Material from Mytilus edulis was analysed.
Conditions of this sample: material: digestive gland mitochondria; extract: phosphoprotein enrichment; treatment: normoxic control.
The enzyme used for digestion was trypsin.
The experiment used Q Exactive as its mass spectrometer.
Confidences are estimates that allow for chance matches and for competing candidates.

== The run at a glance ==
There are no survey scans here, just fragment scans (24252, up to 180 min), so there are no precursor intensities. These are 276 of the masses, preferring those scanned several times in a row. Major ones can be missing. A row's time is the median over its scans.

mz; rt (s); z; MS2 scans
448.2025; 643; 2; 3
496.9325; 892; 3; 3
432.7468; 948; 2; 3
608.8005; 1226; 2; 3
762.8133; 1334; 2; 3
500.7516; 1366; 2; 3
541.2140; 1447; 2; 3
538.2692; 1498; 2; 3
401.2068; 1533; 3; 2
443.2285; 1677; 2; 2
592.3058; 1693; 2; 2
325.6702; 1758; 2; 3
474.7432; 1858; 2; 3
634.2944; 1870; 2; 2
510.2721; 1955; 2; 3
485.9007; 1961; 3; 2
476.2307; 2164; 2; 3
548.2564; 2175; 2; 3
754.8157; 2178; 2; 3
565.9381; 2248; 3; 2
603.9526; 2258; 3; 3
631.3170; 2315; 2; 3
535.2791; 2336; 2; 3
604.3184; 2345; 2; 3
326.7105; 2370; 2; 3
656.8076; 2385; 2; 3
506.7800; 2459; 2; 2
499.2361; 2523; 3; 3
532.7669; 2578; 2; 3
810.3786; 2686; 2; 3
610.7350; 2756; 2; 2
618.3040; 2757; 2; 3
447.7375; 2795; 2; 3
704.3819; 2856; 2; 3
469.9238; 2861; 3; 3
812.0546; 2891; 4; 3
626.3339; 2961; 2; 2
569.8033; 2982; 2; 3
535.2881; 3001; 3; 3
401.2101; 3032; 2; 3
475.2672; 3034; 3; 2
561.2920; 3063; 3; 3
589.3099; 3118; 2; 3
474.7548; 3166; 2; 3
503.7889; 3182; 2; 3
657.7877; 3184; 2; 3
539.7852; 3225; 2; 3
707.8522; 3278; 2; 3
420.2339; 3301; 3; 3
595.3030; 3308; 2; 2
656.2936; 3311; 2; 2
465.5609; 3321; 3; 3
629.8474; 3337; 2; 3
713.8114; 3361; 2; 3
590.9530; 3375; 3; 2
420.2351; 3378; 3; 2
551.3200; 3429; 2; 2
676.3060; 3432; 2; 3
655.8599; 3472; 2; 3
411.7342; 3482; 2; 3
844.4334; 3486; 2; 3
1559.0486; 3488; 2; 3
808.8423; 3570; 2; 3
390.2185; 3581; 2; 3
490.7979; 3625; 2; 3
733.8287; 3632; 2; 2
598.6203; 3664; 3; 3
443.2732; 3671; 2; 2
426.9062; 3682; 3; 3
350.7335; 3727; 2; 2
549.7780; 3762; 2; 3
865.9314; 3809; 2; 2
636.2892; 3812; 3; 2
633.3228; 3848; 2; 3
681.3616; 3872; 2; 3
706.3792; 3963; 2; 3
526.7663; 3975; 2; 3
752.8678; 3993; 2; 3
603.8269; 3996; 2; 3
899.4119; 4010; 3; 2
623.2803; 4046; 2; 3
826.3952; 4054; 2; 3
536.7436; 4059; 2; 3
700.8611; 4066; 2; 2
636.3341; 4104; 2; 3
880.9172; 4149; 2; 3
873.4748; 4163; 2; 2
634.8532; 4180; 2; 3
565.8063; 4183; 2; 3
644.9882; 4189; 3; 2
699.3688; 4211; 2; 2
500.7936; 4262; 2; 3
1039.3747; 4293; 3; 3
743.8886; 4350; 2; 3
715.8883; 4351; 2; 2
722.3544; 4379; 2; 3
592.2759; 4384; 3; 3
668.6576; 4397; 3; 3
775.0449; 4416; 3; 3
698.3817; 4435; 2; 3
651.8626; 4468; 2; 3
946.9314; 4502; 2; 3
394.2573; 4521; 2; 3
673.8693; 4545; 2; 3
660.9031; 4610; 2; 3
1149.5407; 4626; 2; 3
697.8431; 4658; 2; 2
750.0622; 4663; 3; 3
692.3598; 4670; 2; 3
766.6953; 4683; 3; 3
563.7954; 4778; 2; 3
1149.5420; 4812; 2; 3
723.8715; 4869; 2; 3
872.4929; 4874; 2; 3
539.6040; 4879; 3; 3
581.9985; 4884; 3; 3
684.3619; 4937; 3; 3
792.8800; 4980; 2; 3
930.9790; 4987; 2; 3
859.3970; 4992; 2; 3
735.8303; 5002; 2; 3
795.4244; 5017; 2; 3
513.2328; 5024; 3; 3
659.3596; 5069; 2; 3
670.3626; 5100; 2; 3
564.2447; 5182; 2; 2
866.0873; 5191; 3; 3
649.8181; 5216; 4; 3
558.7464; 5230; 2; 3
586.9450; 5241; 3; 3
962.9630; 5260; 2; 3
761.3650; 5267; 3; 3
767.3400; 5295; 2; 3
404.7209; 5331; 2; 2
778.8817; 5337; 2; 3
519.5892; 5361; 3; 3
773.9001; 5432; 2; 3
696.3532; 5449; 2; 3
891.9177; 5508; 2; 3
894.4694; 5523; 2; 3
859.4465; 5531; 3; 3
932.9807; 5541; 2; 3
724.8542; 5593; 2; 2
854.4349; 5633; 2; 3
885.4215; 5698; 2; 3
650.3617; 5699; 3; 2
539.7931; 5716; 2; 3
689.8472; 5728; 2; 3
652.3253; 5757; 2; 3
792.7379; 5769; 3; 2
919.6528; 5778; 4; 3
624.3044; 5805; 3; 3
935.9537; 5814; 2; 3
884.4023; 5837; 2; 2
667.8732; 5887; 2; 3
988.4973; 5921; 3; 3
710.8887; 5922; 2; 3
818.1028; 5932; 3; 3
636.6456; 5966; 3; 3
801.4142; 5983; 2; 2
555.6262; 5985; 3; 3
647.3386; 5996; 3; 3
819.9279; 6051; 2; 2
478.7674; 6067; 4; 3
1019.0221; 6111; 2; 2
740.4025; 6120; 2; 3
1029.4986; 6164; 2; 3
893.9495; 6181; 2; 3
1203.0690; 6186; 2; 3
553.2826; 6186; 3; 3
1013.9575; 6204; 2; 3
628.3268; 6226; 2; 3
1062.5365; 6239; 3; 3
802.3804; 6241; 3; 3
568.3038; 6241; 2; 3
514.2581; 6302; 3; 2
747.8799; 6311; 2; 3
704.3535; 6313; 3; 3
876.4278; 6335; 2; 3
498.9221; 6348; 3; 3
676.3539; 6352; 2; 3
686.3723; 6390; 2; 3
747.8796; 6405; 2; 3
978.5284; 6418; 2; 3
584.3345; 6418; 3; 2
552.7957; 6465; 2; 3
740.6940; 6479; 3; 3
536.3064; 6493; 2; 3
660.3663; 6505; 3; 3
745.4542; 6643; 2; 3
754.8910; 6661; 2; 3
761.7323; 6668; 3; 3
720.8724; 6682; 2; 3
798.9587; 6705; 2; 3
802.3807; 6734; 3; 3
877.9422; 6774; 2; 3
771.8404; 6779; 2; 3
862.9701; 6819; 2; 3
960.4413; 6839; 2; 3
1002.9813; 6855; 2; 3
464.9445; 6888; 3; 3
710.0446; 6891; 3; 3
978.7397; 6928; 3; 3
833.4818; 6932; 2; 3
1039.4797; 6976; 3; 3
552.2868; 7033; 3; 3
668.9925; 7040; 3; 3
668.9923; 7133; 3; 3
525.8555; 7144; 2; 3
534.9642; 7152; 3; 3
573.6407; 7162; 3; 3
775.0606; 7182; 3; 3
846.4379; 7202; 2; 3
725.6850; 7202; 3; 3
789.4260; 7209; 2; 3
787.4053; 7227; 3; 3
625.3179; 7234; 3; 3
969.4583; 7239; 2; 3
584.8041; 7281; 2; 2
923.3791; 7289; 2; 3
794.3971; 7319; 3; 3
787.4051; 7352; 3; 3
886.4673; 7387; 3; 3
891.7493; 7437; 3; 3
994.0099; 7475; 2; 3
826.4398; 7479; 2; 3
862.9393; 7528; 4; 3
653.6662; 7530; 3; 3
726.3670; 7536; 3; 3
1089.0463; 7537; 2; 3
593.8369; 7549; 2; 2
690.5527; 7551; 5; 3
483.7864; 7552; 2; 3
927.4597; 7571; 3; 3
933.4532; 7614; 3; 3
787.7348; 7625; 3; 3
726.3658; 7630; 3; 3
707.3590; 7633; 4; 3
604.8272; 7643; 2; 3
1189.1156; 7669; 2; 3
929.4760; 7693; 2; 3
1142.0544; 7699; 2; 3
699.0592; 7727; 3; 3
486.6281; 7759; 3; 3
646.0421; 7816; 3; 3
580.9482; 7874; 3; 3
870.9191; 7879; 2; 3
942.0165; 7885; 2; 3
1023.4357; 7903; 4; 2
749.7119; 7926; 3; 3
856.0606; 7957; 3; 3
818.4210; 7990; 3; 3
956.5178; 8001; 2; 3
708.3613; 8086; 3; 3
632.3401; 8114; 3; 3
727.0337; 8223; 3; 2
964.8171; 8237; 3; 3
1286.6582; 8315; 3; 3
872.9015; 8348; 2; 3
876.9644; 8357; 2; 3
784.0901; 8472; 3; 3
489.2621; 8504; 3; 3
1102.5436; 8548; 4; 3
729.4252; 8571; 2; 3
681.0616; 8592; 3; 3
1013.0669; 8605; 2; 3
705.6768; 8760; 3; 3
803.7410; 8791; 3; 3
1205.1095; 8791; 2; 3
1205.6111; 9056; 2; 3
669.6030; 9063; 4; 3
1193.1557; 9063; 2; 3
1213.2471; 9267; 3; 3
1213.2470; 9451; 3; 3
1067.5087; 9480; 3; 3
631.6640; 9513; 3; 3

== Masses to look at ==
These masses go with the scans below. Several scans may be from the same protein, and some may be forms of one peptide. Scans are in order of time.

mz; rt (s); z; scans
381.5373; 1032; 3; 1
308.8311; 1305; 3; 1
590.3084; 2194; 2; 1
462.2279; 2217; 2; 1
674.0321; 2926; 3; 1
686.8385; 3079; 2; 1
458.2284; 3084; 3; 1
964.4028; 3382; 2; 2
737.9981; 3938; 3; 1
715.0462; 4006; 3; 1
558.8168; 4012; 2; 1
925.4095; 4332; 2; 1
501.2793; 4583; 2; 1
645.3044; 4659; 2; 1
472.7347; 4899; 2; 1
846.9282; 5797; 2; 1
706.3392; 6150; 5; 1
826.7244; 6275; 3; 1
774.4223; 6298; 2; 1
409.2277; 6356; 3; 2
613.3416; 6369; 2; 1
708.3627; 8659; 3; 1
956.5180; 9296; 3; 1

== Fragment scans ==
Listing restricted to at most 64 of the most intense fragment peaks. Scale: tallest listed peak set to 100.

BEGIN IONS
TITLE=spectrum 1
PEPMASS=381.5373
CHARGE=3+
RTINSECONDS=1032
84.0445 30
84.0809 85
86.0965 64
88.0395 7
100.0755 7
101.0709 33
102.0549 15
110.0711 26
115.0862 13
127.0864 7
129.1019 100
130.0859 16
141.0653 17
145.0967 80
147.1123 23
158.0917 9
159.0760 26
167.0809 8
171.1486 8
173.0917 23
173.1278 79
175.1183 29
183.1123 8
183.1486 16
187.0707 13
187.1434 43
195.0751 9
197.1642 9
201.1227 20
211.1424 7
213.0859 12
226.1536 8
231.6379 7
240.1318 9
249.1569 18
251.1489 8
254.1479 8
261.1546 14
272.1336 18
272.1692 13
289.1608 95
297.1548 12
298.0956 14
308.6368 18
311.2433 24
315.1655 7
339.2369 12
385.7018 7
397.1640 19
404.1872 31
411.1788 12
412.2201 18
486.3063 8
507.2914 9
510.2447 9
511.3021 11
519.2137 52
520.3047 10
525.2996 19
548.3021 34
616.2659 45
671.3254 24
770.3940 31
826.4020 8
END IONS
Rank 1: TATVVC(+57.02)HINK
How sure: 0.99
Source protein: SLC8A (MEDL_55298, A0A8S3ULF6)
Identified fragments: {"147.1123": "y1+", "261.1546": "y2+", "511.3021": "y4+", "671.3254": "y5+", "770.3940": "y6+", "385.7018": "y6++", "173.0917": "b2+", "129.1019": "y1-H2O+", "130.0859": "y1-NH3+", "145.0967": "a2+", "397.1640": "internal-VC(+57.02)H", "411.1788": "internal-C(+57.02)HI", "510.2447": "internal-VC(+57.02)HI", "84.0809": "immonium K-NH3", "86.0965": "immonium L/I", "110.0711": "immonium H"}

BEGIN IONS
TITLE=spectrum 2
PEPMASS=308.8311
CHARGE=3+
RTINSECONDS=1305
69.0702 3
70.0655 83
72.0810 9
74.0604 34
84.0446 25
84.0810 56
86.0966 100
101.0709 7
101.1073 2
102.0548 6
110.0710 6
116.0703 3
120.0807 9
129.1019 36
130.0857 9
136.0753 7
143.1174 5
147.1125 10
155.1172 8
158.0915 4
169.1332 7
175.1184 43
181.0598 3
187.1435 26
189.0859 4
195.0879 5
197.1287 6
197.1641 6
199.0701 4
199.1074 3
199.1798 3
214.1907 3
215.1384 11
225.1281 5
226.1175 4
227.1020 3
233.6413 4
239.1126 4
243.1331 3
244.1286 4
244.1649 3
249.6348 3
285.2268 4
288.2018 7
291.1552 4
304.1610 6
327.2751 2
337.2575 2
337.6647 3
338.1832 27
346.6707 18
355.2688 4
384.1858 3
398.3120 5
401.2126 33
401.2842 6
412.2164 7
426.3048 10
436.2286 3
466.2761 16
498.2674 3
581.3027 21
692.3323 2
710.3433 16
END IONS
Rank 1: TLEDKYR
How sure: 0.99
Source protein: UspA domain-containing protein (MEDL_21699, A0A8S3RL47)
Identified fragments: {"175.1184": "y1+", "338.1832": "y2+", "466.2761": "y3+", "233.6413": "y3++", "581.3027": "y4+", "291.1552": "y4++", "710.3433": "y5+", "412.2164": "y6++", "215.1384": "b2+", "158.0915": "y1-NH3+", "225.1281": "y3-NH3++", "692.3323": "y5-H2O+", "346.6707": "y5-H2O++", "197.1287": "b2-H2O+", "74.0604": "a1+", "187.1435": "a2+", "243.1331": "internal-LE", "244.1286": "internal-DK", "84.0446": "immonium E-H2O", "84.0810": "immonium K-NH3", "86.0966": "immonium L/I", "101.1073": "immonium K", "102.0548": "immonium E", "136.0753": "immonium Y"}

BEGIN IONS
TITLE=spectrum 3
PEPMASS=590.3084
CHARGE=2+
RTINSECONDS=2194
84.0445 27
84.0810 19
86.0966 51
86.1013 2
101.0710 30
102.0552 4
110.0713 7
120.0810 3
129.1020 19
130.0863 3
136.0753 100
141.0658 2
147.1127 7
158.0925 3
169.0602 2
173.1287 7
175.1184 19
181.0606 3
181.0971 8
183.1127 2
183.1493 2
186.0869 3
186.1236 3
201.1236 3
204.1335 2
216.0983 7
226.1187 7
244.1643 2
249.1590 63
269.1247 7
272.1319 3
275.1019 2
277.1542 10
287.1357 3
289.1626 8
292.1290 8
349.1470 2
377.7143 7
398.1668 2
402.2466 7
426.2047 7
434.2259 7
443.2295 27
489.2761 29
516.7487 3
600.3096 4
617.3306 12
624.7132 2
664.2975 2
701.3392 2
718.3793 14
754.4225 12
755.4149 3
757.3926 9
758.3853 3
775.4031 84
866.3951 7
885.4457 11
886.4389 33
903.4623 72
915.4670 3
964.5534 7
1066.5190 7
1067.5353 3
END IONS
Rank 1: LYQGTQSLNR
How sure: 0.99
Source protein: VTI1 (MEDL_18005, A0A8S3R2U7)
Identified fragments: {"175.1184": "y1+", "289.1626": "y2+", "402.2466": "y3+", "489.2761": "y4+", "617.3306": "y5+", "718.3793": "y6+", "775.4031": "y7+", "903.4623": "y8+", "1066.5190": "y9+", "277.1542": "b2+", "158.0925": "y1-NH3+", "272.1319": "y2-NH3+", "600.3096": "y5-NH3+", "757.3926": "y7-H2O+", "758.3853": "y7-NH3+", "885.4457": "y8-H2O+", "886.4389": "y8-NH3+", "443.2295": "y8-H2O++", "249.1590": "a2+", "173.1287": "internal-SL-CO", "183.1127": "internal-SL-H2O", "186.0869": "internal-QG", "201.1236": "internal-SL", "216.0983": "internal-QS", "269.1247": "internal-QGT-H2O", "287.1357": "internal-QGT", "292.1290": "internal-YQ", "349.1470": "internal-YQG", "84.0445": "immonium Q-NH3", "86.0966": "immonium L/I", "101.0710": "immonium Q", "136.0753": "immonium Y"}

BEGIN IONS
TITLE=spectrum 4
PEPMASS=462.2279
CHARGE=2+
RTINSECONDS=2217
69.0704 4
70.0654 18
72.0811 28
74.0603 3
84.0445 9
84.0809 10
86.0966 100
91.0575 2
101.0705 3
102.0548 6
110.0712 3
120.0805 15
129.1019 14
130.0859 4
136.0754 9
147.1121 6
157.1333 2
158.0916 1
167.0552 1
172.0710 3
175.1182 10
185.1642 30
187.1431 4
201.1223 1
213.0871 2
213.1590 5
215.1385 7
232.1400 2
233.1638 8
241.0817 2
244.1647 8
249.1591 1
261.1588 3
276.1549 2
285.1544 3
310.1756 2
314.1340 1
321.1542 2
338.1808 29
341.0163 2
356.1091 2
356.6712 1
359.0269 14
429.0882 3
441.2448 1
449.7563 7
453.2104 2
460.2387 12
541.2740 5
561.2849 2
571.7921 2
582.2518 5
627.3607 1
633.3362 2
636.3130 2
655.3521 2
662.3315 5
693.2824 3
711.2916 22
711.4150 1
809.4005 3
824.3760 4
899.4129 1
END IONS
Rank 1: VIEEDYR
How sure: 0.99
Source protein: Uncharacterized protein (MEDL_50514, A0A8S3U353)
Identified fragments: {"175.1182": "y1+", "338.1808": "y2+", "453.2104": "y3+", "582.2518": "y4+", "711.2916": "y5+", "824.3760": "y6+", "213.1590": "b2+", "158.0916": "y1-NH3+", "321.1542": "y2-NH3+", "693.2824": "y5-H2O+", "185.1642": "a2+", "72.0811": "immonium V", "84.0445": "immonium E-H2O", "86.0966": "immonium L/I", "102.0548": "immonium E", "136.0754": "immonium Y"}

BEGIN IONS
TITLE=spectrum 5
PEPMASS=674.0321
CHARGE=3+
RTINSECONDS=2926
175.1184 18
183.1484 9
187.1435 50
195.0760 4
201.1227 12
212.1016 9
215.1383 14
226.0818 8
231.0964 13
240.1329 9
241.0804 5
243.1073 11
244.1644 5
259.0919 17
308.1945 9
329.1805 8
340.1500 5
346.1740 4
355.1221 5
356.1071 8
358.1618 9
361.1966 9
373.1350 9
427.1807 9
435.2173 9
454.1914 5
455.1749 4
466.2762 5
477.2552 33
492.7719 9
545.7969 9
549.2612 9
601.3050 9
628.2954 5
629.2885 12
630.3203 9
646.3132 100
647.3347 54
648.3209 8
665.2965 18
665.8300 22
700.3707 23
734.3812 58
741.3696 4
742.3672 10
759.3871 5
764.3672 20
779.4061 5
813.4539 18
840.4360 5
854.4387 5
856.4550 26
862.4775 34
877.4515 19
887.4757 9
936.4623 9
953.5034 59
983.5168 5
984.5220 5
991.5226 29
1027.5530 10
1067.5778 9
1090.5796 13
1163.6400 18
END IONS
Rank 1: TLNQASNKPLPPIPNSNSK
How sure: 0.99
Source protein: Uncharacterized protein (MEDL_50514, A0A8S3U353)
Identified fragments: {"435.2173": "y4+", "549.2612": "y5+", "646.3132": "y6+", "856.4550": "y8+", "953.5034": "y9+", "477.2552": "y9++", "1163.6400": "y11+", "215.1383": "b2+", "329.1805": "b3+", "1067.5778": "b10+", "628.2954": "y6-H2O+", "629.2885": "y6-NH3+", "742.3672": "y7-NH3+", "187.1435": "a2+", "308.1945": "internal-PLP"}
Probable co-eluting peptide: EEVEKSPFVER, charge 2, m/z 674.84; its peaks: y1+ 175.1184, b2+ 259.0919, b3+ 358.1618, y6+ 734.3812, y7+ 862.4775, y8+ 991.5226, y9+ 1090.5796

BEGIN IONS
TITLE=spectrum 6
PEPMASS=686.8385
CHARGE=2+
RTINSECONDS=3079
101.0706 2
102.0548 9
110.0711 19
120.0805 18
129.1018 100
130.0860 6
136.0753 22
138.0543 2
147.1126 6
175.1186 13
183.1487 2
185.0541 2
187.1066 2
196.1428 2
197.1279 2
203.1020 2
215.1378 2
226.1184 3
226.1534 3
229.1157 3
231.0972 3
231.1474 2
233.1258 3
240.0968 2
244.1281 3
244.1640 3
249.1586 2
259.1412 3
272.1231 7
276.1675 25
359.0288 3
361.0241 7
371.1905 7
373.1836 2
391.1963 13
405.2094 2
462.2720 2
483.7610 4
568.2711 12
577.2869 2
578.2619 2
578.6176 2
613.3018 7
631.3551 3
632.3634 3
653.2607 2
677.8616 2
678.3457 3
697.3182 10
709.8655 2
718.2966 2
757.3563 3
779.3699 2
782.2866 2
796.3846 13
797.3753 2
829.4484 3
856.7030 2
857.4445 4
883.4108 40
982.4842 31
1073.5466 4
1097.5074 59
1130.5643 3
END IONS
Rank 1: FKDVSVEYETR
How sure: 0.99
Source protein: SLC8A (MEDL_55298, A0A8S3ULF6)
Identified fragments: {"175.1186": "y1+", "405.2094": "y3+", "568.2711": "y4+", "697.3182": "y5+", "796.3846": "y6+", "883.4108": "y7+", "982.4842": "y8+", "613.3018": "y10++", "276.1675": "b2+", "391.1963": "b3+", "577.2869": "b5+", "1097.5074": "b9+", "779.3699": "y6-NH3+", "259.1412": "b2-NH3+", "373.1836": "b3-H2O+", "187.1066": "internal-VS", "203.1020": "internal-ET-CO", "229.1157": "internal-VE", "231.0972": "internal-ET", "244.1281": "internal-KD", "102.0548": "immonium E", "120.0805": "immonium F", "136.0753": "immonium Y"}

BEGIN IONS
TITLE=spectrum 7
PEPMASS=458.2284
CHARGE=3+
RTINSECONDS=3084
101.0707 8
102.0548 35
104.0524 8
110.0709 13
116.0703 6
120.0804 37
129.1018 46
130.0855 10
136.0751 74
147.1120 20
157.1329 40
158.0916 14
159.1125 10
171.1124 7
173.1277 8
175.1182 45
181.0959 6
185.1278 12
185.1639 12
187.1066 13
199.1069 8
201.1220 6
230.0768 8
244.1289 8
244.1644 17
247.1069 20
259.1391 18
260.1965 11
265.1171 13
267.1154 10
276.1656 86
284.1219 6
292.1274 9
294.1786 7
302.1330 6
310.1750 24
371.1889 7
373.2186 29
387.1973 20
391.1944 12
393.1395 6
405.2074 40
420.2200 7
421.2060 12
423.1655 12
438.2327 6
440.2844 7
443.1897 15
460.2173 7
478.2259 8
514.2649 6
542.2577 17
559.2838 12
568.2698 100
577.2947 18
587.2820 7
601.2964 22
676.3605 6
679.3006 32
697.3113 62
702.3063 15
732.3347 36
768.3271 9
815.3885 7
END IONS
Same neutral mass as scan 6, at another charge and at about the same time. The peaks in common include scan 6's b2+, b3+, b5+, y1+, y3+, y4+ and y5+.
Rank 1: FKDVSVEYETR
How sure: 0.95
Source protein: SLC8A (MEDL_55298, A0A8S3ULF6)
Identified fragments: {"175.1182": "y1+", "405.2074": "y3+", "568.2698": "y4+", "697.3113": "y5+", "276.1656": "b2+", "391.1944": "b3+", "577.2947": "b5+", "676.3605": "b6+", "158.0916": "y1-NH3+", "387.1973": "y3-H2O+", "679.3006": "y5-H2O+", "259.1391": "b2-NH3+", "559.2838": "b5-H2O+", "159.1125": "internal-VS-CO", "187.1066": "internal-VS", "244.1289": "internal-KD", "284.1219": "internal-DVS-H2O", "302.1330": "internal-DVS", "102.0548": "immonium E", "120.0804": "immonium F", "136.0751": "immonium Y"}

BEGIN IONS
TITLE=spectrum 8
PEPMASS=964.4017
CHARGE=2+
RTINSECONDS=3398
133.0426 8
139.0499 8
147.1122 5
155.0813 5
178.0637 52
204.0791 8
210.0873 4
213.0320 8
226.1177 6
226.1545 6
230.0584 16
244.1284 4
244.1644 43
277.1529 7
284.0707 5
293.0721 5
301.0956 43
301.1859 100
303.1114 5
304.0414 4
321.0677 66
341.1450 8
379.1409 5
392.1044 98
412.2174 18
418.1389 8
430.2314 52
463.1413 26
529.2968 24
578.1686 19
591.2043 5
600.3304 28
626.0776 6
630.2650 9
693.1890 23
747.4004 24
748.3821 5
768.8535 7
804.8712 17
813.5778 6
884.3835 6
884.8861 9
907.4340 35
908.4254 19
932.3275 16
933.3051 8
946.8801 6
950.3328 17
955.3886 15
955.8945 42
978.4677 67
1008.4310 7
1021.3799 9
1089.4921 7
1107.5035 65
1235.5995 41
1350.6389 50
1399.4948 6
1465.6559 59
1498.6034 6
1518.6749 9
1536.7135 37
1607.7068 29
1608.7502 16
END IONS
Rank 1: C(+57.02)C(+57.02)AADDKEAC(+57.02)FAVEGPK
How sure: 0.99
Source protein: Albumin (ALB, P02769, Bos taurus), a common contaminant
Identified fragments: {"147.1122": "y1+", "244.1644": "y2+", "301.1859": "y3+", "430.2314": "y4+", "529.2968": "y5+", "600.3304": "y6+", "747.4004": "y7+", "907.4340": "y8+", "978.4677": "y9+", "1107.5035": "y10+", "1235.5995": "y11+", "1350.6389": "y12+", "1465.6559": "y13+", "1536.7135": "y14+", "768.8535": "y14++", "1607.7068": "y15+", "884.3835": "y16++", "321.0677": "b2+", "392.1044": "b3+", "463.1413": "b4+", "578.1686": "b5+", "693.1890": "b6+", "950.3328": "b8+", "1021.3799": "b9+", "591.2043": "b10++", "1399.4948": "b12+", "226.1545": "y2-H2O+", "412.2174": "y4-H2O+", "1089.4921": "y10-H2O+", "1518.6749": "y14-H2O+", "932.3275": "b8-H2O+", "933.3051": "b8-NH3+", "133.0426": "a1+", "293.0721": "a2+", "955.3886": "prec-H2O++", "955.8945": "prec-NH3++", "155.0813": "internal-GP", "244.1284": "internal-DK", "303.1114": "internal-C(+57.02)AA", "379.1409": "internal-AC(+57.02)F", "418.1389": "internal-C(+57.02)AAD", "884.8861": "y16++ isotope"}

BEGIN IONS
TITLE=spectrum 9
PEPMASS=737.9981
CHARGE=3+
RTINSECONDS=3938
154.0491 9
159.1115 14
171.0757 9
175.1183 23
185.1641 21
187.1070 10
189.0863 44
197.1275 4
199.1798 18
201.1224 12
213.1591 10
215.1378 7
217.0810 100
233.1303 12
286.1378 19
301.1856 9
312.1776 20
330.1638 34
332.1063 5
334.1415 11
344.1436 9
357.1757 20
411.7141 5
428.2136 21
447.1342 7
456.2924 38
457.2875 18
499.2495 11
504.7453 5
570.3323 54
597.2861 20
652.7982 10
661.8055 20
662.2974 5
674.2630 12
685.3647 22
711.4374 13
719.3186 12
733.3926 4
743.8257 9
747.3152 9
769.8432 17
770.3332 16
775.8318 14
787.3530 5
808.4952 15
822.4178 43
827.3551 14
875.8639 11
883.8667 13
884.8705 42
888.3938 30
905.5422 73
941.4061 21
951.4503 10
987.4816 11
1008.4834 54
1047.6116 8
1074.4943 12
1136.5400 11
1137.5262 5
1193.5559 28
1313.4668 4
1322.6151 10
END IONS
Rank 1: SEIIDDTDEGQGEHDNPALR with an M+1 precursor
How sure: 0.99
Source protein: BICD (MEDL_60630, A0A8S3V3Q7)
Identified fragments: {"175.1183": "y1+", "456.2924": "y4+", "570.3323": "y5+", "685.3647": "y6+", "822.4178": "y7+", "411.7141": "y7++", "951.4503": "y8+", "1008.4834": "y9+", "504.7453": "y9++", "1136.5400": "y10+", "1193.5559": "y11+", "597.2861": "y11++", "1322.6151": "y12+", "661.8055": "y12++", "719.3186": "y13++", "769.8432": "y14++", "827.3551": "y15++", "884.8705": "y16++", "941.4061": "y17++", "217.0810": "b2+", "330.1638": "b3+", "652.7982": "y12-H2O++", "875.8639": "y16-H2O++", "189.0863": "a2+", "332.1063": "internal-DDT", "344.1436": "internal-IDD", "447.1342": "internal-DDTD"}

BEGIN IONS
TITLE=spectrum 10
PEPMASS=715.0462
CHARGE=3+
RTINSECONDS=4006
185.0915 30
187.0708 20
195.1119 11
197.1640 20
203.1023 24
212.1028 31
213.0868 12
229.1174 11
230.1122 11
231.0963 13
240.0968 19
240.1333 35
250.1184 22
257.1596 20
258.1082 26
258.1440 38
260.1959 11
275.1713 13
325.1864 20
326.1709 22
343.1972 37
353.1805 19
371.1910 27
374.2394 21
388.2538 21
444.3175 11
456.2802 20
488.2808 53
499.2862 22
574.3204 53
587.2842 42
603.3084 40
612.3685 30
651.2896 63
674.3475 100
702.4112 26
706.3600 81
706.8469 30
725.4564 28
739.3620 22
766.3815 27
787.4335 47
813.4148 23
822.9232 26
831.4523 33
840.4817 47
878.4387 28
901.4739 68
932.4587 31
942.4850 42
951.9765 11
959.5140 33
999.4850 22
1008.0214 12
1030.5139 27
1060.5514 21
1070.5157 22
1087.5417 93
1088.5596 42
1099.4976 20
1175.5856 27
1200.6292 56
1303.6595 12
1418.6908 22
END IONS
Rank 1: KLEQLLDQSEQEKGELQK
How sure: 0.99
Source protein: BICD (MEDL_60630, A0A8S3V3Q7)
Identified fragments: {"275.1713": "y2+", "388.2538": "y3+", "574.3204": "y5+", "702.4112": "y6+", "831.4523": "y7+", "959.5140": "y8+", "1088.5596": "y9+", "1175.5856": "y10+", "1303.6595": "y11+", "1418.6908": "y12+", "766.3815": "y13++", "822.9232": "y14++", "1008.0214": "y17++", "499.2862": "b4+", "612.3685": "b5+", "725.4564": "b6+", "840.4817": "b7+", "878.4387": "b15++", "257.1596": "y2-H2O+", "258.1440": "y2-NH3+", "343.1972": "y6-NH3++", "942.4850": "y8-NH3+", "353.1805": "internal-LEQ-H2O", "371.1910": "internal-LEQ"}

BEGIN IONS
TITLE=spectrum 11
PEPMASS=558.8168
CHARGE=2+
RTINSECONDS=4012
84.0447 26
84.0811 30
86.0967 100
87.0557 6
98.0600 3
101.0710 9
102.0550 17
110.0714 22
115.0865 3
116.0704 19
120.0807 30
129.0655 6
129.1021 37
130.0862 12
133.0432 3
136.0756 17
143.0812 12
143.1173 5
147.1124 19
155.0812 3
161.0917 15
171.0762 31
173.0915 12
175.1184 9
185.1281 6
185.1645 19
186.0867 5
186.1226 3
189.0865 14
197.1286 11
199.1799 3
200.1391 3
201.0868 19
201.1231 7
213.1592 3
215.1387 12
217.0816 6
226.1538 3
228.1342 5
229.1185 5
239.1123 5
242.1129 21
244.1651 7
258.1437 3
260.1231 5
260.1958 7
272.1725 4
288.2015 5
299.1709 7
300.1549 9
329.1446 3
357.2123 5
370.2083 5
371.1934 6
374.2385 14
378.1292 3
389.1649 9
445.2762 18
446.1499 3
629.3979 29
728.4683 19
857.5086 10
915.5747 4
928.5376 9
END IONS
Rank 1: STAEVALANLK
How sure: 0.99
Source protein: BICD (MEDL_60630, A0A8S3V3Q7)
Identified fragments: {"147.1124": "y1+", "260.1958": "y2+", "374.2385": "y3+", "445.2762": "y4+", "629.3979": "y6+", "728.4683": "y7+", "857.5086": "y8+", "928.5376": "y9+", "189.0865": "b2+", "260.1231": "b3+", "389.1649": "b4+", "129.1021": "y1-H2O+", "130.0862": "y1-NH3+", "357.2123": "y3-NH3+", "171.0762": "b2-H2O+", "242.1129": "b3-H2O+", "161.0917": "a2+", "155.0812": "internal-TA-H2O", "173.0915": "internal-TA", "185.1281": "internal-AL", "186.0867": "internal-AN", "200.1391": "internal-NL-CO", "201.0868": "internal-AE", "201.1231": "internal-EV-CO", "228.1342": "internal-NL", "229.1185": "internal-EV", "299.1709": "internal-LAN", "300.1549": "internal-AEV", "370.2083": "internal-ALAN", "371.1934": "internal-AEVA", "84.0447": "immonium E-H2O", "84.0811": "immonium K-NH3", "86.0967": "immonium L/I", "87.0557": "immonium N", "102.0550": "immonium E"}

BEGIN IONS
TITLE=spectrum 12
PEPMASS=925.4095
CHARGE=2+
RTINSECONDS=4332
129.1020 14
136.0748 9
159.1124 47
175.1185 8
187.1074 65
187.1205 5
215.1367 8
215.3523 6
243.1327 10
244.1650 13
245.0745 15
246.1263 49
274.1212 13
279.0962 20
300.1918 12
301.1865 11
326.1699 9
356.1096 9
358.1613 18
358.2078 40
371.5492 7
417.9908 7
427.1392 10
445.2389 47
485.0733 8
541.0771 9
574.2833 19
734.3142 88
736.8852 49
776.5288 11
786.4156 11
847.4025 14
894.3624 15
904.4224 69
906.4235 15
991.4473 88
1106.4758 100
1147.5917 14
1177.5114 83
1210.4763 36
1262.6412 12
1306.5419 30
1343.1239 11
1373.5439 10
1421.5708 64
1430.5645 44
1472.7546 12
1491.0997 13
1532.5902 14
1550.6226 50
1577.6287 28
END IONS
Rank 1: SVIEDEADSGIC(+57.02)ESGGPK
How sure: 0.99
Source protein: Uncharacterized protein (MEDL_50514, A0A8S3U353)
Identified fragments: {"244.1650": "y2+", "301.1865": "y3+", "358.2078": "y4+", "445.2389": "y5+", "574.2833": "y6+", "734.3142": "y7+", "847.4025": "y8+", "904.4224": "y9+", "991.4473": "y10+", "1106.4758": "y11+", "1177.5114": "y12+", "1306.5419": "y13+", "1421.5708": "y14+", "1550.6226": "y15+", "187.1074": "b2+", "300.1918": "b3+", "129.1020": "y1-H2O+", "159.1124": "a2+", "215.1367": "internal-IE-CO", "243.1327": "internal-IE", "245.0745": "internal-ED", "246.1263": "internal-IC(+57.02)-CO", "274.1212": "internal-IC(+57.02)", "358.1613": "internal-IED"}

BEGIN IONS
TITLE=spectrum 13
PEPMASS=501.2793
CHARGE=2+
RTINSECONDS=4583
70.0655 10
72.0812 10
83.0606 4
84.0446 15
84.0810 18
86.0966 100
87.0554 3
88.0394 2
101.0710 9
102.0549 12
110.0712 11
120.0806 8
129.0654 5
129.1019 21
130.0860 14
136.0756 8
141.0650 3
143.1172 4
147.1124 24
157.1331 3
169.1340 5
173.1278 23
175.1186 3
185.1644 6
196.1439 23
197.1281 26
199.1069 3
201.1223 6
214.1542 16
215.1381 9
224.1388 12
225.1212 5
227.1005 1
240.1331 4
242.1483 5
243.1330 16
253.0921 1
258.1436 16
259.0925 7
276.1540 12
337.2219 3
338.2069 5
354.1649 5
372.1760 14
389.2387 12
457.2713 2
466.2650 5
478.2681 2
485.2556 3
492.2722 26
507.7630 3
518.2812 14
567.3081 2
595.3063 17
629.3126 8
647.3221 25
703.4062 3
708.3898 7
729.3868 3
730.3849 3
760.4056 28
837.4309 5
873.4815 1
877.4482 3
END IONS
Rank 1: QLLEELEK
How sure: 0.99
Source protein: UspA domain-containing protein (MEDL_21699, A0A8S3RL47)
Identified fragments: {"147.1124": "y1+", "276.1540": "y2+", "389.2387": "y3+", "518.2812": "y4+", "647.3221": "y5+", "760.4056": "y6+", "873.4815": "y7+", "242.1483": "b2+", "129.1019": "y1-H2O+", "130.0860": "y1-NH3+", "258.1436": "y2-H2O+", "629.3126": "y5-H2O+", "224.1388": "b2-H2O+", "225.1212": "b2-NH3+", "337.2219": "b3-H2O+", "338.2069": "b3-NH3+", "466.2650": "b4-H2O+", "595.3063": "b5-H2O+", "708.3898": "b6-H2O+", "837.4309": "b7-H2O+", "101.0710": "a1+", "214.1542": "a2+", "492.2722": "prec-H2O++", "215.1381": "internal-LE-CO", "243.1330": "internal-LE", "259.0925": "internal-EE", "354.1649": "internal-LEE-H2O", "372.1760": "internal-LEE", "485.2556": "internal-LLEE", "84.0446": "immonium E-H2O", "84.0810": "immonium K-NH3", "86.0966": "immonium L/I", "102.0549": "immonium E"}

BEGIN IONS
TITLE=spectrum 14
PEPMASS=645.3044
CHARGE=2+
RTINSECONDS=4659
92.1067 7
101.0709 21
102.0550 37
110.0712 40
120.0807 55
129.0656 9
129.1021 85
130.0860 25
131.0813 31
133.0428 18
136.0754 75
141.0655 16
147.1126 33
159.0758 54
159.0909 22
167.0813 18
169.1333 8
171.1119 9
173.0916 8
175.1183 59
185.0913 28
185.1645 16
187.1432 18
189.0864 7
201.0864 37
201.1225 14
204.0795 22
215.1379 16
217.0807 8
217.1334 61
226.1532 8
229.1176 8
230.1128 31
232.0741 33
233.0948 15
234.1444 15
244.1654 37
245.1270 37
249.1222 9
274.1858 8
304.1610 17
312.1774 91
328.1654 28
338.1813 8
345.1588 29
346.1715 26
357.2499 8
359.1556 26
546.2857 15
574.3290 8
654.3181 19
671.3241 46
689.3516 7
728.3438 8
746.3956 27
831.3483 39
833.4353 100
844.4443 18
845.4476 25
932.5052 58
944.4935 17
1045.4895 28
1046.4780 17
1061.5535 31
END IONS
Rank 1: PFTIC(+57.02)PFDHR
How sure: 0.90
Source protein: Potassium channel subfamily K member 9,Potassium channel subfamily K member 10,Potassium channel subfamily K member 16 (MEDL_19329, A0A8S3RDV3)
Identified fragments: {"175.1183": "y1+", "312.1774": "y2+", "671.3241": "y5+", "831.3483": "y6+", "1045.4895": "y8+", "245.1270": "b2+", "346.1715": "b3+", "328.1654": "b3-H2O+", "217.1334": "a2+", "110.0712": "immonium H", "120.0807": "immonium F", "133.0428": "immonium C(cam)"}

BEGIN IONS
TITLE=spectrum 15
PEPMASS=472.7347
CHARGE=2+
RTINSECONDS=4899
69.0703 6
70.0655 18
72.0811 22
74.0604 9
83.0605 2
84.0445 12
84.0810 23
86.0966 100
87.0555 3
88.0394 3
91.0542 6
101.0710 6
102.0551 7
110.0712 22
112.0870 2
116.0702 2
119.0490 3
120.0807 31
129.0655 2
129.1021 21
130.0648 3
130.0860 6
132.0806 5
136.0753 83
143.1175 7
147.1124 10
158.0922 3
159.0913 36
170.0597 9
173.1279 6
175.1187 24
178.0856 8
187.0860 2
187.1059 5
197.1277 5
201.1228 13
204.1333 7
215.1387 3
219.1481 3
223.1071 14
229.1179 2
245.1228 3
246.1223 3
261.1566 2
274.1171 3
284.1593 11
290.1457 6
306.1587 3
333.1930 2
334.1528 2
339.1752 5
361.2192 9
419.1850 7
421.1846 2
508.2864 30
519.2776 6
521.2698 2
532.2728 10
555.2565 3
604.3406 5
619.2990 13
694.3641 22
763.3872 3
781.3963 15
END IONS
Rank 1: YSWFVSR
How sure: 0.99
Source protein: Asl1-like glycosyl hydrolase catalytic domain-containing protein (MEDL_2370, A0A8S3PTA5)
Identified fragments: {"175.1187": "y1+", "361.2192": "y3+", "508.2864": "y4+", "694.3641": "y5+", "781.3963": "y6+", "158.0922": "y1-NH3+", "245.1228": "y2-NH3+", "339.1752": "y5-NH3++", "763.3872": "y6-H2O+", "223.1071": "a2+", "187.1059": "internal-VS", "246.1223": "internal-SW-CO", "274.1171": "internal-SW", "306.1587": "internal-WF-CO", "334.1528": "internal-WF", "421.1846": "internal-SWF", "72.0811": "immonium V", "112.0870": "immonium R-NH3", "120.0807": "immonium F", "136.0753": "immonium Y", "159.0913": "immonium W"}

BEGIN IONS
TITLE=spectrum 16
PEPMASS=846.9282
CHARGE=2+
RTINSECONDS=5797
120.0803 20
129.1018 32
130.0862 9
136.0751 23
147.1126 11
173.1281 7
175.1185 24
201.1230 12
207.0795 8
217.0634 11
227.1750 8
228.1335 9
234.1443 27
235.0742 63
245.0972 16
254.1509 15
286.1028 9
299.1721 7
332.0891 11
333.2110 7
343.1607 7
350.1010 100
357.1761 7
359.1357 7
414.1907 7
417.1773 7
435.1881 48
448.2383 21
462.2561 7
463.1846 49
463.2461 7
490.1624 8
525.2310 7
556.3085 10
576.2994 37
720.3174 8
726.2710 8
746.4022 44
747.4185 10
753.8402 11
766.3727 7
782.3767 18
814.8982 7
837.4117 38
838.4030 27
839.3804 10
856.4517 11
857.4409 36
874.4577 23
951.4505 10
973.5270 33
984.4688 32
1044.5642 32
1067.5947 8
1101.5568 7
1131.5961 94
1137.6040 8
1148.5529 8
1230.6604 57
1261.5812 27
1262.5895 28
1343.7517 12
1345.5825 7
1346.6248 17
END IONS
Rank 1: M(+15.99)SDIVSAVQGIQDVSK
How sure: 0.99
Source protein: SLC8A (MEDL_55298, A0A8S3ULF6)
Identified fragments: {"147.1126": "y1+", "234.1443": "y2+", "333.2110": "y3+", "448.2383": "y4+", "576.2994": "y5+", "746.4022": "y7+", "874.4577": "y8+", "973.5270": "y9+", "1044.5642": "y10+", "1131.5961": "y11+", "1230.6604": "y12+", "1343.7517": "y13+", "235.0742": "b2+", "350.1010": "b3+", "463.1846": "b4+", "720.3174": "b7+", "129.1018": "y1-H2O+", "130.0862": "y1-NH3+", "856.4517": "y8-H2O+", "857.4409": "y8-NH3+", "217.0634": "b2-H2O+", "286.1028": "b3-CH4SO+", "332.0891": "b3-H2O+", "207.0795": "a2+", "435.1881": "a4+", "838.4030": "prec-NH3++", "228.1335": "internal-VQ", "299.1721": "internal-AVQ", "343.1607": "internal-QDV", "357.1761": "internal-IQD"}

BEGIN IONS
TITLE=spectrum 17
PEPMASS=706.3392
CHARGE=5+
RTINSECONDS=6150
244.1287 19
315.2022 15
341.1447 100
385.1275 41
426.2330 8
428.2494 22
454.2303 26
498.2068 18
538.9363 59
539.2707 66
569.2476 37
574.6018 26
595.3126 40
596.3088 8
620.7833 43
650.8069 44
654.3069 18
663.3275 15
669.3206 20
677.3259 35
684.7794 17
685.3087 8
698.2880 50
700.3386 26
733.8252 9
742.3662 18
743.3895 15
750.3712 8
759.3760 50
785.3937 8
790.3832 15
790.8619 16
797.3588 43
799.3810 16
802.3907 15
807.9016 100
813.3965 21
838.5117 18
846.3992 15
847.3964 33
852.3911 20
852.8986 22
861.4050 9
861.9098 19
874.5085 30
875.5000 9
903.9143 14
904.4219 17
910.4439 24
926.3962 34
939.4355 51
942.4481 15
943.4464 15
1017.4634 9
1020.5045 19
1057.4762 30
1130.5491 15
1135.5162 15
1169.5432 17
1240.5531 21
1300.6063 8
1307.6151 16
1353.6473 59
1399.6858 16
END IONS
Rank 1: SHC(+57.02)IAEVEKDAIPENLPP(+15.99)LTADFAEDKDVC(+57.02)K
How sure: 0.20
Could also be: SHC(+57.02)IAEVEKDAIPENLP(+15.99)PLTADFAEDKDVC(+57.02)K 0.20
Source protein: Albumin (ALB, P02769, Bos taurus), a common contaminant, if the peptide is right
Identified fragments (best match): {"861.4050": "y15++", "574.6018": "y15+++", "385.1275": "b3+", "498.2068": "b4+", "569.2476": "b5+", "698.2880": "b6+", "797.3588": "b7+", "926.3962": "b8+", "1169.5432": "b10+", "1240.5531": "b11+", "620.7833": "b11++", "1353.6473": "b12+", "677.3259": "b12++", "790.3832": "b14++", "847.3964": "b15++", "852.3911": "y15-H2O++", "852.8986": "y15-NH3++", "943.4464": "b17-H2O++", "341.1447": "internal-PEN", "428.2494": "internal-KDAI", "454.2303": "internal-IPEN"}

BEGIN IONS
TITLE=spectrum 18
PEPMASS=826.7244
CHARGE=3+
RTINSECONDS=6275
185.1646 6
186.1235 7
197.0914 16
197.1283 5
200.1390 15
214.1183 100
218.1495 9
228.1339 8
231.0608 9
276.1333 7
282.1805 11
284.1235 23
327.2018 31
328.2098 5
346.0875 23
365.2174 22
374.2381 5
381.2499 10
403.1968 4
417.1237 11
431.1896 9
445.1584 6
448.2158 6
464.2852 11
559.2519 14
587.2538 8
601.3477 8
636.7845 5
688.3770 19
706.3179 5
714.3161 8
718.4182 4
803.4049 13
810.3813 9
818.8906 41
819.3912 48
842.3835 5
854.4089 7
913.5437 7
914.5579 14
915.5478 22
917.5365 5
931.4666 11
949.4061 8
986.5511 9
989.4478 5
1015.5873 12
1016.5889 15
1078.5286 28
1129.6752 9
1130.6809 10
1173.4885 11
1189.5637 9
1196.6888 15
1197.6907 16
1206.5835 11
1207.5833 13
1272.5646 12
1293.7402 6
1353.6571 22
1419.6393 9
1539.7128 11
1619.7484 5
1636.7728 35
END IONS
Rank 1: VNIVDDDAPGEFQFQDSHVFAK
How sure: 0.99
Source protein: SLC8A (MEDL_55298, A0A8S3ULF6)
Identified fragments: {"218.1495": "y2+", "365.2174": "y3+", "464.2852": "y4+", "601.3477": "y5+", "688.3770": "y6+", "803.4049": "y7+", "931.4666": "y8+", "1078.5286": "y9+", "1206.5835": "y10+", "1353.6571": "y11+", "1539.7128": "y13+", "1636.7728": "y14+", "818.8906": "y14++", "854.4089": "y15++", "214.1183": "b2+", "327.2018": "b3+", "842.3835": "b8+", "1272.5646": "b12+", "200.1390": "y2-H2O+", "1189.5637": "y10-NH3+", "1619.7484": "y14-NH3+", "810.3813": "y14-NH3++", "197.0914": "b2-NH3+", "186.1235": "a2+", "228.1339": "internal-NI", "231.0608": "internal-DD", "276.1333": "internal-FQ", "284.1235": "internal-DAP", "346.0875": "internal-DDD", "417.1237": "internal-DDDA", "431.1896": "internal-PGEF", "445.1584": "internal-VDDD", "559.2519": "internal-PGEFQ", "706.3179": "internal-PGEFQF", "819.3912": "y14++ isotope", "1207.5833": "y10+ isotope"}

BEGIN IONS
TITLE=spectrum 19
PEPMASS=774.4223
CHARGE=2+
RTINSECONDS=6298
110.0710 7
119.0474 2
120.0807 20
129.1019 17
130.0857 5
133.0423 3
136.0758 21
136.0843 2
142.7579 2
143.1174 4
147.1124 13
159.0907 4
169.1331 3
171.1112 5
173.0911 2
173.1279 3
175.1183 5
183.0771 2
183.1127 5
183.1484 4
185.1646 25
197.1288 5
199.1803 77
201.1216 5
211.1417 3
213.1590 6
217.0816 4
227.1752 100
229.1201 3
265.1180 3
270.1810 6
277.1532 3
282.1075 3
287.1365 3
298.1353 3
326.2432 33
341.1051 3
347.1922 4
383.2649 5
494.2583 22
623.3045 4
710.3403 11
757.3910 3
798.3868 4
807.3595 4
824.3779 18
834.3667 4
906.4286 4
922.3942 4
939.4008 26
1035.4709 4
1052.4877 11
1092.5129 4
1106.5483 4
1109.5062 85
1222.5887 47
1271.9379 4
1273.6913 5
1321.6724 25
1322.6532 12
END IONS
Rank 1: IIVIGIDNSEFAEK
How sure: 0.99
Source protein: UspA domain-containing protein (MEDL_21699, A0A8S3RL47)
Identified fragments: {"147.1124": "y1+", "347.1922": "y3+", "494.2583": "y4+", "623.3045": "y5+", "710.3403": "y6+", "824.3779": "y7+", "939.4008": "y8+", "1052.4877": "y9+", "1109.5062": "y10+", "1222.5887": "y11+", "1321.6724": "y12+", "227.1752": "b2+", "326.2432": "b3+", "129.1019": "y1-H2O+", "130.0857": "y1-NH3+", "807.3595": "y7-NH3+", "1035.4709": "y9-NH3+", "199.1803": "a2+", "143.1174": "internal-IG-CO", "171.1112": "internal-IG", "185.1646": "internal-IV-CO", "201.1216": "internal-ID-CO", "213.1590": "internal-IV", "217.0816": "internal-SE", "229.1201": "internal-ID", "270.1810": "internal-VIG", "383.2649": "internal-IVIG", "120.0807": "immonium F"}

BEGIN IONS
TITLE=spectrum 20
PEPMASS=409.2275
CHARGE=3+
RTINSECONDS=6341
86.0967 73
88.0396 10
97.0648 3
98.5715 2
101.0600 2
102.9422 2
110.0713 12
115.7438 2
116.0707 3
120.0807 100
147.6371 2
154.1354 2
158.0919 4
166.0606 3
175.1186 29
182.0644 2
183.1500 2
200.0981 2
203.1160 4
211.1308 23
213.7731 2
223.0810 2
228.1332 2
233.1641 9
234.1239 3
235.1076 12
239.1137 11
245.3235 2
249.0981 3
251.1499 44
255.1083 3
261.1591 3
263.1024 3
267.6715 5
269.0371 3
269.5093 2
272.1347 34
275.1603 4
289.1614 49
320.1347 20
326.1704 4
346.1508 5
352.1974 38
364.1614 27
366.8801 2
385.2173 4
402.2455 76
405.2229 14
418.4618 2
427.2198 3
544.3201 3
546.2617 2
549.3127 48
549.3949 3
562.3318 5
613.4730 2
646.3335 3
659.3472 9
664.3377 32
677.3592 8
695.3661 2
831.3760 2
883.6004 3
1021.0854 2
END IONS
Rank 1: LHTPLDFLNR
How sure: 0.99
Source protein: Potassium channel subfamily K member 9,Potassium channel subfamily K member 10,Potassium channel subfamily K member 16 (MEDL_19329, A0A8S3RDV3)
Identified fragments: {"175.1186": "y1+", "289.1614": "y2+", "402.2455": "y3+", "549.3127": "y4+", "275.1603": "y4++", "664.3377": "y5+", "251.1499": "b2+", "352.1974": "b3+", "562.3318": "b5+", "677.3592": "b6+", "158.0919": "y1-NH3+", "272.1347": "y2-NH3+", "385.2173": "y3-NH3+", "646.3335": "y5-H2O+", "544.3201": "b5-H2O+", "659.3472": "b6-H2O+", "228.1332": "internal-LN", "233.1641": "internal-FL-CO", "235.1076": "internal-DF-CO", "239.1137": "internal-HT", "261.1591": "internal-FL", "263.1024": "internal-DF", "326.1704": "internal-PLD", "427.2198": "internal-TPLD", "86.0967": "immonium L/I", "88.0396": "immonium D", "110.0713": "immonium H", "120.0807": "immonium F"}

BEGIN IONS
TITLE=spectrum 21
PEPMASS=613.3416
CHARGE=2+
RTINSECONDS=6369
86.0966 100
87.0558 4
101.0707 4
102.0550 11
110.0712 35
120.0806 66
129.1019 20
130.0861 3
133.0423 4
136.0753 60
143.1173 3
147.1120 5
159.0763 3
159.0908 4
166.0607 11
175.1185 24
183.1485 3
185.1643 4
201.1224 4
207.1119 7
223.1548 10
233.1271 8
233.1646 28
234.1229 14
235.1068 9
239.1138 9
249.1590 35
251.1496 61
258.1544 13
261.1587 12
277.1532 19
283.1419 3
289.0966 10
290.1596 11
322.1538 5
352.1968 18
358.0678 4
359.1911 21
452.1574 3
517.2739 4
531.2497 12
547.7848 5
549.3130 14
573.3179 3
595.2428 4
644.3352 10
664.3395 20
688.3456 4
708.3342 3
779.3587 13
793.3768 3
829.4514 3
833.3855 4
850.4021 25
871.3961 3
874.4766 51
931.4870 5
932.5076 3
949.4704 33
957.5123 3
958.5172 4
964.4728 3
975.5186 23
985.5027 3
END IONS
The same neutral mass as scan 20, at another charge and at about the same time. The peaks in common include scan 20's b2+, b3+, y1+, y4+ and y5+.
Rank 1: LHTPLDFLNR
How sure: 0.90
Source protein: Potassium channel subfamily K member 9,Potassium channel subfamily K member 10,Potassium channel subfamily K member 16 (MEDL_19329, A0A8S3RDV3)
Identified fragments: {"175.1185": "y1+", "549.3130": "y4+", "664.3395": "y5+", "874.4766": "y7+", "975.5186": "y8+", "251.1496": "b2+", "352.1968": "b3+", "957.5123": "y8-H2O+", "547.7848": "y9-H2O++", "517.2739": "b9-H2O++", "223.1548": "a2+", "233.1646": "internal-FL-CO", "239.1138": "internal-HT", "261.1587": "internal-FL", "86.0966": "immonium L/I", "87.0558": "immonium N", "110.0712": "immonium H", "120.0806": "immonium F", "958.5172": "y8-H2O+ isotope"}

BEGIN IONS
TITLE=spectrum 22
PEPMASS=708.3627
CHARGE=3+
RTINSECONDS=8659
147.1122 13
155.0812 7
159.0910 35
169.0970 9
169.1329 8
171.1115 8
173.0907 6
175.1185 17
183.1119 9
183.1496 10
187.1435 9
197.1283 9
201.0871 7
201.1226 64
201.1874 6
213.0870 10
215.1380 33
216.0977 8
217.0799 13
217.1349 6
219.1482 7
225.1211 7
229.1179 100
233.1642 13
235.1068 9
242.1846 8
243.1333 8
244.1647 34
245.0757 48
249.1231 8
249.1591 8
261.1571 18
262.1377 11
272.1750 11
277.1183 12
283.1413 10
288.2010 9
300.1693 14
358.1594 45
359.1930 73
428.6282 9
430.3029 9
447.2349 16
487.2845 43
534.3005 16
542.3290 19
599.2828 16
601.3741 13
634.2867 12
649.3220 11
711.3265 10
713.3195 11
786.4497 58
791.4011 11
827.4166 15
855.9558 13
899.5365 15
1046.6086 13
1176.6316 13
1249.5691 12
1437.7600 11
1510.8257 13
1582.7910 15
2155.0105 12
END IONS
Rank 1: LDELAGSDFEFLWLKPDK
How sure: 0.99
Source protein: Nondiscriminating glutamyl-tRNA synthetase EARS2, mitochondrial (MEDL_27863, A0A8S3RYE7)
Identified fragments: {"147.1122": "y1+", "262.1377": "y2+", "359.1930": "y3+", "487.2845": "y4+", "786.4497": "y6+", "899.5365": "y7+", "1046.6086": "y8+", "1437.7600": "y11+", "791.4011": "y13++", "229.1179": "b2+", "358.1594": "b3+", "201.1226": "a2+", "213.0870": "internal-PD", "215.1380": "internal-EL-CO", "216.0977": "internal-AGS", "217.0799": "internal-DE-CO", "225.1211": "internal-EL-H2O", "233.1642": "internal-FL-CO", "242.1846": "internal-LK", "243.1333": "internal-EL", "245.0757": "internal-DE", "249.1231": "internal-FE-CO", "261.1571": "internal-FL", "272.1750": "internal-LW-CO", "277.1183": "internal-FE", "300.1693": "internal-LW", "447.2349": "internal-FLW", "159.0910": "immonium W"}

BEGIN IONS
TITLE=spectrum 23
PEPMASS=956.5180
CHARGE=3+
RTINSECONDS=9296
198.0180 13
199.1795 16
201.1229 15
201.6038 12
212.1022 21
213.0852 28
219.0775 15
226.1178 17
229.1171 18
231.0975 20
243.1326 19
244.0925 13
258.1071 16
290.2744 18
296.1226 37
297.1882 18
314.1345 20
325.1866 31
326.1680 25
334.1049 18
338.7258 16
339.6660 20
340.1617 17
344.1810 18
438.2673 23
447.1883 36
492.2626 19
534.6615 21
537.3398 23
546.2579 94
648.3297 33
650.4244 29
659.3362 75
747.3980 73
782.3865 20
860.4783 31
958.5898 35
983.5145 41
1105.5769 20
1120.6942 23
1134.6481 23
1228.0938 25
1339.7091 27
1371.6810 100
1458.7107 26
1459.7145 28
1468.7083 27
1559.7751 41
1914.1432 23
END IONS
Rank 1: M(+15.99)ADLVIPGGILVITSPYTFLEEFTPK
How sure: 0.90
Source protein: Potassium channel subfamily K member 9,Potassium channel subfamily K member 10,Potassium channel subfamily K member 16 (MEDL_19329, A0A8S3RDV3)
Identified fragments: {"1371.6810": "y11+", "1458.7107": "y12+", "1559.7751": "y13+", "219.0775": "b2+", "334.1049": "b3+", "447.1883": "b4+", "546.2579": "b5+", "659.3362": "b6+", "983.5145": "b10+", "212.1022": "internal-PGG", "325.1866": "internal-IPGG", "438.2673": "internal-PGGIL", "537.3398": "internal-PGGILV", "1459.7145": "y12+ isotope"}

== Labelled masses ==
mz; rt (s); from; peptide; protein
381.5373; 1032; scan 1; TATVVC(+57.02)HINK; SLC8A (A0A8S3ULF6)
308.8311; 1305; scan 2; TLEDKYR; UspA domain-containing protein (A0A8S3RL47)
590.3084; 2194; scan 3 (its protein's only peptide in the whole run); LYQGTQSLNR; VTI1 (A0A8S3R2U7) (rests on one peptide)
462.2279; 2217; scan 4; VIEEDYR; Uncharacterized protein (A0A8S3U353)
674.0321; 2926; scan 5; TLNQASNKPLPPIPNSNSK; Uncharacterized protein (A0A8S3U353)
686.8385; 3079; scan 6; FKDVSVEYETR; SLC8A (A0A8S3ULF6)
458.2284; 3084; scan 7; FKDVSVEYETR; SLC8A (A0A8S3ULF6)
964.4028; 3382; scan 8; C(+57.02)C(+57.02)AADDKEAC(+57.02)FAVEGPK; ALB of Bos taurus, a contaminant
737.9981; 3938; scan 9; SEIIDDTDEGQGEHDNPALR with an M+1 precursor; BICD (A0A8S3V3Q7)
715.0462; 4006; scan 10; KLEQLLDQSEQEKGELQK; BICD (A0A8S3V3Q7)
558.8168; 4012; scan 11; STAEVALANLK; BICD (A0A8S3V3Q7)
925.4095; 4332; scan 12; SVIEDEADSGIC(+57.02)ESGGPK; Uncharacterized protein (A0A8S3U353)
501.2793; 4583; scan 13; QLLEELEK; UspA domain-containing protein (A0A8S3RL47)
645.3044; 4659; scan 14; PFTIC(+57.02)PFDHR; Potassium channel subfamily K member 9,Potassium channel subfamily K member 10,Potassium channel subfamily K member 16 (A0A8S3RDV3)
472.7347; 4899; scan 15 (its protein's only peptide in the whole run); YSWFVSR; Asl1-like glycosyl hydrolase catalytic domain-containing protein (A0A8S3PTA5) (rests on one peptide)
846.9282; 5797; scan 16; M(+15.99)SDIVSAVQGIQDVSK; SLC8A (A0A8S3ULF6)
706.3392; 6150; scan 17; SHC(+57.02)IAEVEKDAIPENLPP(+15.99)LTADFAEDKDVC(+57.02)K (only a guess); ALB of Bos taurus, a contaminant, if the peptide is right
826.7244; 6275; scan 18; VNIVDDDAPGEFQFQDSHVFAK; SLC8A (A0A8S3ULF6)
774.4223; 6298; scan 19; IIVIGIDNSEFAEK; UspA domain-containing protein (A0A8S3RL47)
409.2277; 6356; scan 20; LHTPLDFLNR; Potassium channel subfamily K member 9,Potassium channel subfamily K member 10,Potassium channel subfamily K member 16 (A0A8S3RDV3)
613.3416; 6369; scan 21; LHTPLDFLNR; Potassium channel subfamily K member 9,Potassium channel subfamily K member 10,Potassium channel subfamily K member 16 (A0A8S3RDV3)
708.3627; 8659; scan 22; LDELAGSDFEFLWLKPDK; Nondiscriminating glutamyl-tRNA synthetase EARS2, mitochondrial (A0A8S3RYE7)
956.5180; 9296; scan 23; M(+15.99)ADLVIPGGILVITSPYTFLEEFTPK; Potassium channel subfamily K member 9,Potassium channel subfamily K member 10,Potassium channel subfamily K member 16 (A0A8S3RDV3)

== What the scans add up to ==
- Scans 1, 6, 7, 16 and 18: 4 peptides of SLC8A (MEDL_55298, A0A8S3ULF6). These scans cover residues 337-352, 420-430, 495-516 and 605-614 of its 954 residues.
- Scans 2, 13 and 19: 3 peptides of UspA domain-containing protein (MEDL_21699, A0A8S3RL47). These scans cover residues 8-21, 58-65 and 69-75 of its 238 residues.
- Scans 4, 5 and 12: 3 peptides of Uncharacterized protein (MEDL_50514, A0A8S3U353). These scans cover residues 100-106, 177-195 and 352-369 of its 419 residues.
- Scans 9, 10 and 11: 3 peptides of BICD (MEDL_60630, A0A8S3V3Q7). These scans cover residues 283-302, 338-355 and 665-675 of its 801 residues.
- Scans 14, 20, 21 and 23: 3 peptides of Potassium channel subfamily K member 9,Potassium channel subfamily K member 10,Potassium channel subfamily K member 16 (MEDL_19329, A0A8S3RDV3). These scans cover residues 2-11 and 200-235 of its 568 residues.